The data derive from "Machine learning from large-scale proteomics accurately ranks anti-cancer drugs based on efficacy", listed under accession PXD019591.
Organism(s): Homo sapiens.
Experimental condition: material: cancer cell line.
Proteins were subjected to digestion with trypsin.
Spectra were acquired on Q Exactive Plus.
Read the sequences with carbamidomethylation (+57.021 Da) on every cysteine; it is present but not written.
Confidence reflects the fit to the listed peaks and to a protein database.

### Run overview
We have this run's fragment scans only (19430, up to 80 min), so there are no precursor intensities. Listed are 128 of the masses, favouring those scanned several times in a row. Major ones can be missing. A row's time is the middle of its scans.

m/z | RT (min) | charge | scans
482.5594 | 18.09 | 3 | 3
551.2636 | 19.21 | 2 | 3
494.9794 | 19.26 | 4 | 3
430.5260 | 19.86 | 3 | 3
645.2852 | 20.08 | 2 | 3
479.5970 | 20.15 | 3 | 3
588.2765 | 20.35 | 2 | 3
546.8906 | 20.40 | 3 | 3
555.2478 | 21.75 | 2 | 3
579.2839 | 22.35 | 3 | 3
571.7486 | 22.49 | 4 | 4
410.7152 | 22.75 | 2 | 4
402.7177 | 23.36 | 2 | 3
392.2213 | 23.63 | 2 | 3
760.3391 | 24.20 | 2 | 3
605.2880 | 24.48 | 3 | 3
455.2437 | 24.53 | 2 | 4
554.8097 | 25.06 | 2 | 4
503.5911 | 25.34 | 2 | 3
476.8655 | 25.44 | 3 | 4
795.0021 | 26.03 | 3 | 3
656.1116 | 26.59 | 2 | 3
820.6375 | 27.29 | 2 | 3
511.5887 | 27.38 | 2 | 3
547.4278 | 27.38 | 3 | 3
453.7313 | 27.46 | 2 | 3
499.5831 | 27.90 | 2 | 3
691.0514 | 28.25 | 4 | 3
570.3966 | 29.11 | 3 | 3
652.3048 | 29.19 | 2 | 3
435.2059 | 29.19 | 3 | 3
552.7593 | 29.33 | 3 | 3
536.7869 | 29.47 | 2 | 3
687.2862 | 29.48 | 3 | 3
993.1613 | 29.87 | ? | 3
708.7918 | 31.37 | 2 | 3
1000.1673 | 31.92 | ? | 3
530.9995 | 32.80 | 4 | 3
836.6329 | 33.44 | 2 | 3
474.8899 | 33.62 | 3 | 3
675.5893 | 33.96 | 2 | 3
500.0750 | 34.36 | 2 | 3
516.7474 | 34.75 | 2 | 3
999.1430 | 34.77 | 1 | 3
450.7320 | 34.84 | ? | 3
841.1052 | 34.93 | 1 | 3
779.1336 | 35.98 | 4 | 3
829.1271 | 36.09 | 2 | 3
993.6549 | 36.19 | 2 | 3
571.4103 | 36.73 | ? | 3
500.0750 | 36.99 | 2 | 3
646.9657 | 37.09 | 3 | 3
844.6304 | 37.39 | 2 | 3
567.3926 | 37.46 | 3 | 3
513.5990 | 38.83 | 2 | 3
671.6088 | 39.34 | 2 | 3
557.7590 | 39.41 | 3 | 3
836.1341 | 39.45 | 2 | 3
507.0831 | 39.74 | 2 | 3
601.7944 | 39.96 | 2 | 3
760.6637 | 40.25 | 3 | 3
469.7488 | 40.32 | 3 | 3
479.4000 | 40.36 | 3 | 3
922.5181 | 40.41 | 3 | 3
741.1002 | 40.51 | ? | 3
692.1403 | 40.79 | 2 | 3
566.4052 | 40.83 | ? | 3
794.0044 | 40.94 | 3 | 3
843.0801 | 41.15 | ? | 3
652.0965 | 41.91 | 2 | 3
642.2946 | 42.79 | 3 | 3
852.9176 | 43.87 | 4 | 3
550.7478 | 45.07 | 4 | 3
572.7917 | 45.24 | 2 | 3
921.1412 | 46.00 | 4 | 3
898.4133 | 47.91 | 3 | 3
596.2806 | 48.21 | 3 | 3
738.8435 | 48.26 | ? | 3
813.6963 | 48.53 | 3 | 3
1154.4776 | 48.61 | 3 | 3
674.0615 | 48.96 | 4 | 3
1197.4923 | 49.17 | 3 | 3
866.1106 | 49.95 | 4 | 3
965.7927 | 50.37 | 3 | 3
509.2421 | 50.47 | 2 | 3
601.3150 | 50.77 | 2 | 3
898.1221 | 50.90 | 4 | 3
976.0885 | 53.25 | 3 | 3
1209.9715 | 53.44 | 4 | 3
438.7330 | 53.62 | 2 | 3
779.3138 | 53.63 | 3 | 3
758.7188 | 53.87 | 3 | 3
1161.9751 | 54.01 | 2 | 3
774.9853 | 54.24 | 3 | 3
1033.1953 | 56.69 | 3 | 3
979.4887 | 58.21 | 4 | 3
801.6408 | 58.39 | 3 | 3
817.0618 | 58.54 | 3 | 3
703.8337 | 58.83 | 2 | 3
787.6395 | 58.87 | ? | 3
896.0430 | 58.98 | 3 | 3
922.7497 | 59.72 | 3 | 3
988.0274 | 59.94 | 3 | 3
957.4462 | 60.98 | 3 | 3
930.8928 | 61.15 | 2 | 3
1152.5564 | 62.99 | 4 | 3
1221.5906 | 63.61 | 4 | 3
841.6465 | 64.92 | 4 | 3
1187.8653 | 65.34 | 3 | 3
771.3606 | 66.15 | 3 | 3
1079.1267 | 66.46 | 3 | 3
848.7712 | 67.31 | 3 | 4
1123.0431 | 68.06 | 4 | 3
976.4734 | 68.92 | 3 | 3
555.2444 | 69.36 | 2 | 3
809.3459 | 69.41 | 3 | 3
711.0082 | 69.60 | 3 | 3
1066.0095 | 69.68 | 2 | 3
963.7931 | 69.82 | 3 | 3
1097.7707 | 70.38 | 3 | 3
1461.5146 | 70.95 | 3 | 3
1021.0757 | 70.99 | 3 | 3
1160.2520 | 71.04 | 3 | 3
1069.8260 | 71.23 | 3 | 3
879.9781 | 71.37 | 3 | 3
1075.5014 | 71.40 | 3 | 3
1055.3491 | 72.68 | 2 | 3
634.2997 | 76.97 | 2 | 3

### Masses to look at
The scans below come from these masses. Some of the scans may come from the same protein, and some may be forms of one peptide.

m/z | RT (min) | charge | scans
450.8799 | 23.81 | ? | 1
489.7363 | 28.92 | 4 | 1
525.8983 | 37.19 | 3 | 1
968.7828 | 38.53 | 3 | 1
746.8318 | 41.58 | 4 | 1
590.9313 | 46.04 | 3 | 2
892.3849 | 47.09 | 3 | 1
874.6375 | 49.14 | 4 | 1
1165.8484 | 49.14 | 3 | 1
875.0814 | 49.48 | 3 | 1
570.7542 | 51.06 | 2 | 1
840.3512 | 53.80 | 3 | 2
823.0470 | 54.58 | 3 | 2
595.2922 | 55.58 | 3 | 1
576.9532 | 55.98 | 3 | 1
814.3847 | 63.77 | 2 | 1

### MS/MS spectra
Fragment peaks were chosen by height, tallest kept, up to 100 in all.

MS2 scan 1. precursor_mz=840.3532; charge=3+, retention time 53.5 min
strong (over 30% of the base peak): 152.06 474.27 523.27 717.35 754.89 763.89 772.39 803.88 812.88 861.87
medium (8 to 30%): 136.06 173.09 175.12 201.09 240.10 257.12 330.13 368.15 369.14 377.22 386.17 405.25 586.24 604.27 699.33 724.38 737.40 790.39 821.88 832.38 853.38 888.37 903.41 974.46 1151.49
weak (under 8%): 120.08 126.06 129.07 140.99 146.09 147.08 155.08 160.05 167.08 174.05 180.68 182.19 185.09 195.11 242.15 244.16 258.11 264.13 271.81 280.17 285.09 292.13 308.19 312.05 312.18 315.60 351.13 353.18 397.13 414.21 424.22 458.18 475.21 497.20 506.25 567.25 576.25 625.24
Ranking:
  AEEQQLPPPLS[+79.9663]PPS[+79.9663]PST[+79.9663]PNHR [moderate, 70%]
  AEEQQLPPPLS[+79.9663]PPS[+79.9663]PS[+79.9663]TPNHR [very weak, 25%]
Source protein: Myosin phosphatase Rho-interacting protein (MPRIP, Q6WCQ1)
Assigned peaks (first sequence): 523.27 [y_4], 861.87 [y_15-H3PO4 2+], 201.09 [b_2], 699.33 [b_6], 368.15 [int(EQQ-H2O)], 175.12 [y_1], 790.39 [y_7-H3PO4], 888.37 [y_7], 586.24 [b_5], 330.13 [b_3], 405.25 [int(LPPP)], 1151.49 [y_10-H3PO4], 386.17 [int(EQQ)], 173.09 [a_2], 576.25 [y_10-H3PO4 2+], 312.18 [y_2], 625.24 [y_10 2+], 308.19 [int(LPP)], 458.18 [b_4], 506.25 [y_4-NH3]

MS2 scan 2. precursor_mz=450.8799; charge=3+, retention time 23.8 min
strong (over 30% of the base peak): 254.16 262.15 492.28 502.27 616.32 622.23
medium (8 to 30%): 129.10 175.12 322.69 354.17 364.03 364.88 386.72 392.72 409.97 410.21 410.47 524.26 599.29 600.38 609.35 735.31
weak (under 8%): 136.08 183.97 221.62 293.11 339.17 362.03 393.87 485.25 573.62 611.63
Ranking:
  RPS[+79.9663]SNLNNNVR [moderate, 70%]
  RPSS[+79.9663]NLNNNVR [very weak, 30%]
Source protein: G patch domain-containing protein 2 (GPATCH2, Q9NW75)
Assigned peaks (first sequence): 254.16 [b_2], 502.27 [y_4], 616.32 [y_5], 622.23 [b_5], 175.12 [y_1], 410.21 [b_4-H3PO4], 599.29 [y_5-NH3], 524.26 [b_5-H3PO4], 735.31 [b_6], 485.25 [y_4-NH3]

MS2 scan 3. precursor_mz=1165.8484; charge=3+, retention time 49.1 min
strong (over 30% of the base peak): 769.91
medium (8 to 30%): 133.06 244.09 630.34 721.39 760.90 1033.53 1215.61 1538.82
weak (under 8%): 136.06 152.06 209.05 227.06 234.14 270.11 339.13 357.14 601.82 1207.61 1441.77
Ranking:
  DQPDGSSLS[+79.9663]PAQS[+79.9663]PSQSQPPAASSLREPGLESK [very weak, 25%]
  DQPDGS[+79.9663]SLSPAQS[+79.9663]PSQSQPPAASSLREPGLESK [very weak, 5%]
  DQPDGSS[+79.9663]LSPAQS[+79.9663]PSQSQPPAASSLREPGLESK [very weak, 5%]
  DQPDGS[+79.9663]SLS[+79.9663]PAQSPSQSQPPAASSLREPGLESK [very weak, 5%]
Source protein: Myosin phosphatase Rho-interacting protein (MPRIP, Q6WCQ1), if the peptide is right
Assigned peaks (first sequence): 769.91 [y_15 2+], 1538.82 [y_15], 1033.53 [y_20 2+], 721.39 [y_14 2+], 630.34 [y_6], 244.09 [b_2], 760.90 [y_15-H2O 2+], 234.14 [y_2], 601.82 [y_11 2+], 1441.77 [y_14], 227.06 [b_2-NH3], 270.11 [int(PDG)], 357.14 [int(PDGS)]

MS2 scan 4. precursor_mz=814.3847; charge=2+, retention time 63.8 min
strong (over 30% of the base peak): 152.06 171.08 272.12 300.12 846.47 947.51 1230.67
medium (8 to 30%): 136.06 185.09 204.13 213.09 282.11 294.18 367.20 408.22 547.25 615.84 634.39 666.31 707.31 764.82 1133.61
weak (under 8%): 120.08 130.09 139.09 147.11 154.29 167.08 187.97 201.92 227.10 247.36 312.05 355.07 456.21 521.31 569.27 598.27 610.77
Ranking:
  S[+79.9663]TEPSVTPDLLNFK [moderate, 70%]
  ST[+79.9663]EPSVTPDLLNFK [very weak, 30%]
Source protein: Myosin phosphatase Rho-interacting protein (MPRIP, Q6WCQ1)
Assigned peaks (first sequence): 846.47 [y_7], 947.51 [y_8], 1230.67 [y_11], 300.12 [b_3-H3PO4], 171.08 [b_2-H3PO4], 634.39 [y_5], 1133.61 [y_10], 408.22 [y_3], 185.09 [int(PS)], 615.84 [y_11 2+], 294.18 [y_2], 213.09 [int(PD)], 120.08 [Imm-F], 167.08 [int(PS-H2O)], 227.10 [int(EP)], 147.11 [y_1], 521.31 [y_4], 130.09 [y_1-NH3]

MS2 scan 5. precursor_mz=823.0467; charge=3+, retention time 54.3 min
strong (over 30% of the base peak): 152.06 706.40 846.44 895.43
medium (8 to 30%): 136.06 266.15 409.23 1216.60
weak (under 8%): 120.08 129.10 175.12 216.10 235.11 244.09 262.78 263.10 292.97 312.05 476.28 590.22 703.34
Ranking:
  DFTNEAPPAPLPDAS[+79.9663]ASPLSPHR [moderate, 75%]
  DFTNEAPPAPLPDASAS[+79.9663]PLSPHR [very weak, 15%]
Source protein: Myosin phosphatase Rho-interacting protein (MPRIP, Q6WCQ1)
Assigned peaks (first sequence): 846.44 [y_8-H2O], 895.43 [y_17 2+], 706.40 [y_6], 1216.60 [y_12-H3PO4], 409.23 [y_3], 266.15 [int(APP)], 235.11 [a_2], 476.28 [int(PPAPL)], 120.08 [Imm-F], 263.10 [b_2], 216.10 [int(TN)], 175.12 [y_1], 244.09 [int(NE)]

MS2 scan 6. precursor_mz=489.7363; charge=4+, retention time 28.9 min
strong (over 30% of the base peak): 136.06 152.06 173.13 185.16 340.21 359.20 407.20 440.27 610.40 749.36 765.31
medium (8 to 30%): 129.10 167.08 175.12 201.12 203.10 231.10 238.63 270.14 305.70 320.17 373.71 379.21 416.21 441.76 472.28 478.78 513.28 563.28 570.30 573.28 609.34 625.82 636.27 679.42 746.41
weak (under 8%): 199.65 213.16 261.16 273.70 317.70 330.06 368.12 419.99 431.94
Ranking:
  RYSPSQNS[+79.9663]PIHHIPSR [very strong, 98%]
Source protein: Bcl-2-associated transcription factor 1 (BCLAF1, Q9NYF8)
Assigned peaks: 407.20 [b_3], 359.20 [y_3], 175.12 [y_1], 570.30 [y_10-H3PO4 2+], 478.78 [y_8 2+], 513.28 [y_9-H3PO4 2+], 609.34 [y_5], 472.28 [y_4], 373.71 [y_6 2+], 746.41 [y_6], 379.21 [a_3], 573.28 [b_5-H2O], 320.17 [b_2]

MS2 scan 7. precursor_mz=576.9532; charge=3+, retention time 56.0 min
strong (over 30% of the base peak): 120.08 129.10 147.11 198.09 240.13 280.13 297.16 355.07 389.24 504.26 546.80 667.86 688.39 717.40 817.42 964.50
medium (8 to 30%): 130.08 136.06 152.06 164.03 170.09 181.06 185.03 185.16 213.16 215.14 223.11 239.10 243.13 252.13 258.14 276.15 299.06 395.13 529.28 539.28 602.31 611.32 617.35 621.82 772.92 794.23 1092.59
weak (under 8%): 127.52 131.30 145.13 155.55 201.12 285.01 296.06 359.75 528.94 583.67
Ranking:
  S[+79.9663]QVIEKFEALDIEK [very strong, 99%]
Source protein: Myosin phosphatase Rho-interacting protein (MPRIP, Q6WCQ1)
Assigned peaks: 964.50 [y_8], 129.10 [y_1-H2O], 297.16 [b_3-H3PO4], 688.39 [y_6], 198.09 [b_2-H3PO4], 546.80 [y_9 2+], 817.42 [y_7], 667.86 [y_11 2+], 147.11 [y_1], 120.08 [Imm-F], 504.26 [y_4], 717.40 [y_12 2+], 389.24 [y_3], 617.35 [y_5], 130.08 [y_1-NH3], 1092.59 [y_9], 258.14 [y_2-H2O], 611.32 [y_10 2+], 621.82 [b_11-H3PO4 2+], 772.92 [y_13-NH3 2+], 602.31 [y_10-H2O 2+], 243.13 [int(IE)], 276.15 [y_2], 213.16 [int(VI)], 215.14 [int(IE-CO)], 395.13 [b_3], 539.28 [b_5-H3PO4], 296.06 [b_2]

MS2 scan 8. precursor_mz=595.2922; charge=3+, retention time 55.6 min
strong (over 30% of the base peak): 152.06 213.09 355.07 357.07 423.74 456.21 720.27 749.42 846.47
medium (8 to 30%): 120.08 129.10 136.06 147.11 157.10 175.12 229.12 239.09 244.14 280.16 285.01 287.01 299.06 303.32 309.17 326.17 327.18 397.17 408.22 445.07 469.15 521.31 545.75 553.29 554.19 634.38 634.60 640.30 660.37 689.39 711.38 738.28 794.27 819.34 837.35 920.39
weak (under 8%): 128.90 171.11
Ranking:
  RST[+79.9663]EPSVTPDLLNFK [moderate, 75%]
  RS[+79.9663]TEPSVTPDLLNFK [very weak, 25%]
Source protein: Myosin phosphatase Rho-interacting protein (MPRIP, Q6WCQ1)
Assigned peaks (first sequence): 846.47 [y_7], 720.27 [b_6-H2O], 749.42 [y_6], 423.74 [y_7 2+], 213.09 [int(PD)], 456.21 [b_4-H3PO4], 738.28 [b_6], 554.19 [b_4], 408.22 [y_3], 326.17 [int(PDL)], 819.34 [b_7-H2O], 147.11 [y_1], 634.38 [y_5], 521.31 [y_4], 640.30 [b_6-H3PO4], 129.10 [y_1-H2O], 920.39 [b_8-H2O], 837.35 [b_7], 120.08 [Imm-F], 327.18 [b_3-H3PO4], 244.14 [b_2], 229.12 [int(DL)]

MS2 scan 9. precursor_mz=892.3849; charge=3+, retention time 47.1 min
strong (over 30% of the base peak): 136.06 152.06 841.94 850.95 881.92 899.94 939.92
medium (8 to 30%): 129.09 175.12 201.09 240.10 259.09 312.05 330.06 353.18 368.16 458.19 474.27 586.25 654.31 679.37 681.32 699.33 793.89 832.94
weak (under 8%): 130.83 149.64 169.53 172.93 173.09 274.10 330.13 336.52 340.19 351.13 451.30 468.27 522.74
Ranking:
  AEEQQLPPPLS[+79.9663]PPS[+79.9663]PST[+79.9663]PNHRR [weak, 60%]
  AEEQQLPPPLS[+79.9663]PPS[+79.9663]PS[+79.9663]TPNHRR [very weak, 20%]
Source protein: Myosin phosphatase Rho-interacting protein (MPRIP, Q6WCQ1), if the peptide is right
Assigned peaks (first sequence): 939.92 [y_16-H3PO4 2+], 201.09 [b_2], 699.33 [b_6], 679.37 [y_5], 586.25 [b_5], 458.19 [b_4], 681.32 [b_6-H2O], 175.12 [y_1], 654.31 [y_11-H3PO4 2+], 522.74 [y_8 2+], 330.13 [b_3], 340.19 [y_5 2+], 468.27 [y_3], 173.09 [a_2]

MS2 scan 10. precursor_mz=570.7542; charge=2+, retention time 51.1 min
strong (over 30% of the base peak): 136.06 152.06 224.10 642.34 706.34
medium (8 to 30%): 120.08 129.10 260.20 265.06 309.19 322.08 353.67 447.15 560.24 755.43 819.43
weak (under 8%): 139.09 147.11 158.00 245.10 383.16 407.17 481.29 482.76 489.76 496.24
Ranking:
  S[+79.9663]PGLPM[+15.9949]SDLK [very strong, 99%]
Source protein: Myosin phosphatase Rho-interacting protein (MPRIP, Q6WCQ1)
Assigned peaks: 224.10 [b_3-H3PO4], 706.34 [y_6], 642.34 [y_6-CH4SO], 447.15 [int(PM[+15.9949]SD)], 260.20 [y_2], 819.43 [y_7], 322.08 [b_3], 560.24 [int(PM[+15.9949]SDL)], 265.06 [b_2], 129.10 [y_1-H2O], 755.43 [y_7-CH4SO], 353.67 [y_6 2+], 245.10 [int(PM[+15.9949])], 147.11 [y_1]

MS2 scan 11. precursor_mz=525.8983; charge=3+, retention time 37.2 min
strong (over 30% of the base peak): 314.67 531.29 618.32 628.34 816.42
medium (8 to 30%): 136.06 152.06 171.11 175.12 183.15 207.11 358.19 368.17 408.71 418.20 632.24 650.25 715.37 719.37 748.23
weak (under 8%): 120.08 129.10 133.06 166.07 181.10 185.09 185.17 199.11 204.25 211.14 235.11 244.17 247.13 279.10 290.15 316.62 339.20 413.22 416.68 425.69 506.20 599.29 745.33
Ranking:
  SPS[+79.9663]HDGSLSPLQDR [weak, 60%]
  S[+79.9663]PSHDGSLSPLQDR [very weak, 30%]
  SPSHDGS[+79.9663]LSPLQDR [very weak, 5%]
Source protein: Protein phosphatase 1 regulatory subunit 14A (PPP1R14A, Q96A00)
Assigned peaks (first sequence): 628.34 [y_5], 314.67 [y_5 2+], 531.29 [y_4], 175.12 [y_1], 418.20 [y_3], 715.37 [y_6], 650.25 [b_7-H3PO4], 183.15 [int(PL-CO)], 358.19 [y_6 2+], 748.23 [b_7], 506.20 [b_5-H3PO4], 290.15 [y_2], 425.69 [b_9-H3PO4 2+], 211.14 [int(PL)], 185.09 [b_2]

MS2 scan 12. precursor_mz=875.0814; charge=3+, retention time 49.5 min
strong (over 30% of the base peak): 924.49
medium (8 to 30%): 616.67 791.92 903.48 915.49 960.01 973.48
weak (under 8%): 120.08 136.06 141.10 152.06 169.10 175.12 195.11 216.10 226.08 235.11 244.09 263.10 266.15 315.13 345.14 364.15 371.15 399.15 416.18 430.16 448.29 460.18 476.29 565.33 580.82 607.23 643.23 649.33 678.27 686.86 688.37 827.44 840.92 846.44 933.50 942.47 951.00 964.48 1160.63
Ranking:
  DFTNEAPPAPLPDASASPLS[+79.9663]PHRR [weak, 60%]
  DFTNEAPPAPLPDASAS[+79.9663]PLSPHRR [very weak, 20%]
  DFTNEAPPAPLPDAS[+79.9663]ASPLSPHRR [very weak, 10%]
Source protein: Myosin phosphatase Rho-interacting protein (MPRIP, Q6WCQ1)
Assigned peaks (first sequence): 924.49 [y_18-H3PO4 2+], 973.48 [y_18 2+], 960.01 [y_19-H3PO4 2+], 791.92 [y_15-H3PO4 2+], 827.44 [y_16-H3PO4 2+], 686.86 [y_13-H3PO4 2+], 235.11 [a_2], 607.23 [b_5], 1160.63 [y_11-H3PO4], 840.92 [y_15 2+], 580.82 [y_11-H3PO4 2+], 964.48 [y_18-H2O 2+], 263.10 [b_2], 266.15 [int(APP)], 345.14 [int(TNE)], 244.09 [int(NE)], 315.13 [int(NEA)], 175.12 [y_1], 216.10 [int(TN)], 565.33 [y_4], 120.08 [Imm-F], 678.27 [b_6], 476.29 [int(PPAPL)], 226.08 [int(NE-H2O)], 416.18 [int(TNEA)], 460.18 [b_4-H2O], 364.15 [b_3], 942.47 [y_7], 195.11 [int(PP)], 371.15 [int(PDAS)], 169.10 [int(AP)], 141.10 [int(AP-CO)]

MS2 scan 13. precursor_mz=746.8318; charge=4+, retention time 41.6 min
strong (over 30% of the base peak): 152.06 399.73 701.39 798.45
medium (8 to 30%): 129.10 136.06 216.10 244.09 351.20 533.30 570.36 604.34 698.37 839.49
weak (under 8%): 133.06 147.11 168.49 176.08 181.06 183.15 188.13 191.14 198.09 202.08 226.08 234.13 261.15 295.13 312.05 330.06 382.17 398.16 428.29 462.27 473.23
Ranking: unidentified

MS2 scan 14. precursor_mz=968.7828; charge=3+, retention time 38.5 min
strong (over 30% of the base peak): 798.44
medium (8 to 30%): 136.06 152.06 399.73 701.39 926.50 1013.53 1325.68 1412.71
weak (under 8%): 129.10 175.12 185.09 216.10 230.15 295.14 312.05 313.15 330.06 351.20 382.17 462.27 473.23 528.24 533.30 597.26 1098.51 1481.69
Ranking:
  TKDQPDGSSLS[+79.9663]PAQSPSQSQPPAASSLR [weak, 60%]
  TKDQPDGSS[+79.9663]LSPAQSPSQSQPPAASSLR [very weak, 15%]
  TKDQPDGS[+79.9663]SLSPAQSPSQSQPPAASSLR [very weak, 10%]
Source protein: Myosin phosphatase Rho-interacting protein (MPRIP, Q6WCQ1)
Assigned peaks (first sequence): 798.44 [y_8], 399.73 [y_8 2+], 1013.53 [y_10], 1325.68 [y_13], 701.39 [y_7], 926.50 [y_9], 1412.71 [y_14], 1098.51 [b_11-H3PO4], 1481.69 [b_15-H3PO4], 351.20 [y_7 2+], 528.24 [int(PSQSQ)], 533.30 [y_5], 313.15 [int(QSP)], 295.14 [int(QSP-H2O)], 473.23 [b_4], 462.27 [y_4], 216.10 [int(QS)], 175.12 [y_1], 185.09 [int(SP)], 230.15 [b_2]

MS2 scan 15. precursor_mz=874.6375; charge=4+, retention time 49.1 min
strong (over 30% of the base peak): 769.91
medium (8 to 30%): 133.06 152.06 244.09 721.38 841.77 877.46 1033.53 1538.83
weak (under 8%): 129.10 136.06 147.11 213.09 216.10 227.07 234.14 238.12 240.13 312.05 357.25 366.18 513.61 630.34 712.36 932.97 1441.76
Ranking:
  DQPDGSSLS[+79.9663]PAQS[+79.9663]PSQSQPPAASSLREPGLESK [weak, 45%]
  DQPDGS[+79.9663]SLSPAQS[+79.9663]PSQSQPPAASSLREPGLESK [very weak, 10%]
  DQPDGSS[+79.9663]LSPAQS[+79.9663]PSQSQPPAASSLREPGLESK [very weak, 10%]
  DQPDGS[+79.9663]SLS[+79.9663]PAQSPSQSQPPAASSLREPGLESK [very weak, 10%]
Source protein: Myosin phosphatase Rho-interacting protein (MPRIP, Q6WCQ1), if the peptide is right
Assigned peaks (first sequence): 769.91 [y_15 2+], 721.38 [y_14 2+], 877.46 [y_17 2+], 1033.53 [y_20 2+], 1538.83 [y_15], 244.09 [b_2], 1441.76 [y_14], 513.61 [y_15 3+], 630.34 [y_6], 227.07 [b_2-NH3], 129.10 [y_1-H2O], 932.97 [y_18-NH3 2+], 234.14 [y_2], 240.13 [int(PAA)], 216.10 [a_2], 147.11 [y_1], 213.09 [int(PD)]

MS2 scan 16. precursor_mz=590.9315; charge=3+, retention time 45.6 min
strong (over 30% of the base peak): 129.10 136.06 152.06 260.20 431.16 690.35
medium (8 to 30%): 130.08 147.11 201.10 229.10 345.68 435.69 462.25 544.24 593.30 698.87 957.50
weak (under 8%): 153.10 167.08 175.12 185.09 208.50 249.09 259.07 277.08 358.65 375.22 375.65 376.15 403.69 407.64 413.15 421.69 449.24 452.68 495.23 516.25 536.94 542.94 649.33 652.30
Ranking:
  M[+15.9949]EVDRS[+79.9663]PGLPMSDLK [very strong, 99%]
Source protein: Myosin phosphatase Rho-interacting protein (MPRIP, Q6WCQ1)
Assigned peaks: 690.35 [y_6], 260.20 [y_2], 431.16 [int(PMSD)], 129.10 [y_1-H2O], 147.11 [y_1], 345.68 [y_6 2+], 229.10 [int(PM)], 462.25 [y_4], 957.50 [y_9], 593.30 [y_5], 201.10 [int(PM-CO)], 544.24 [int(PMSDL)], 130.08 [y_1-NH3], 698.87 [y_13-H3PO4 2+], 435.69 [b_8-H3PO4 2+], 649.33 [y_12-H3PO4 2+], 376.15 [b_3], 249.09 [a_2], 259.07 [b_2-H2O], 277.08 [b_2], 358.65 [b_6-H3PO4 2+], 375.22 [y_3], 407.64 [b_6 2+]

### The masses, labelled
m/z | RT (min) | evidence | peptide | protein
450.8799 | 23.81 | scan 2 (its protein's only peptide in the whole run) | RPS[+79.9663]SNLNNNVR (site uncertain) | GPATCH2 (rests on one peptide)
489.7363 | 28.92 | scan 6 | RYSPSQNS[+79.9663]PIHHIPSR | BCLAF1
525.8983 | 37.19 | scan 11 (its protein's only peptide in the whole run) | SPS[+79.9663]HDGSLSPLQDR (site uncertain) | PPP1R14A (rests on one peptide)
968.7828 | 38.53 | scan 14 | TKDQPDGSSLS[+79.9663]PAQSPSQSQPPAASSLR (site uncertain) | MPRIP
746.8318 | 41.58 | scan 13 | unknown | -
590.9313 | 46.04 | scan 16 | M[+15.9949]EVDRS[+79.9663]PGLPMSDLK | MPRIP
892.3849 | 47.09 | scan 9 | AEEQQLPPPLS[+79.9663]PPS[+79.9663]PST[+79.9663]PNHRR (uncertain) | MPRIP, if the peptide is right
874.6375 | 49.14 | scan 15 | DQPDGSSLS[+79.9663]PAQS[+79.9663]PSQSQPPAASSLREPGLESK (only a guess) | MPRIP, if the peptide is right
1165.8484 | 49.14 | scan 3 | DQPDGSSLS[+79.9663]PAQS[+79.9663]PSQSQPPAASSLREPGLESK (only a guess) | MPRIP, if the peptide is right
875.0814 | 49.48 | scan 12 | DFTNEAPPAPLPDASASPLS[+79.9663]PHRR (site uncertain) | MPRIP
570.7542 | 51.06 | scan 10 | S[+79.9663]PGLPM[+15.9949]SDLK | MPRIP
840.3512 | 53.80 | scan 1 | AEEQQLPPPLS[+79.9663]PPS[+79.9663]PST[+79.9663]PNHR (site uncertain) | MPRIP
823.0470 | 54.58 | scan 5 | DFTNEAPPAPLPDAS[+79.9663]ASPLSPHR (site uncertain) | MPRIP
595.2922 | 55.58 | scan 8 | RST[+79.9663]EPSVTPDLLNFK (site uncertain) | MPRIP
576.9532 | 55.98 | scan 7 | S[+79.9663]QVIEKFEALDIEK | MPRIP
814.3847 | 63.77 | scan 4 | S[+79.9663]TEPSVTPDLLNFK (site uncertain) | MPRIP

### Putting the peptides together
- Scans 1, 4, 5, 7, 8, 10, 12, 14 and 16: 9 peptides of Myosin phosphatase Rho-interacting protein (MPRIP, Q6WCQ1). These scans cover residues 210-237, 279-299, 301-314, 346-369, 376-390 and 614-628 of its 1025 residues. Scans 3, 9 and 15 may belong here too.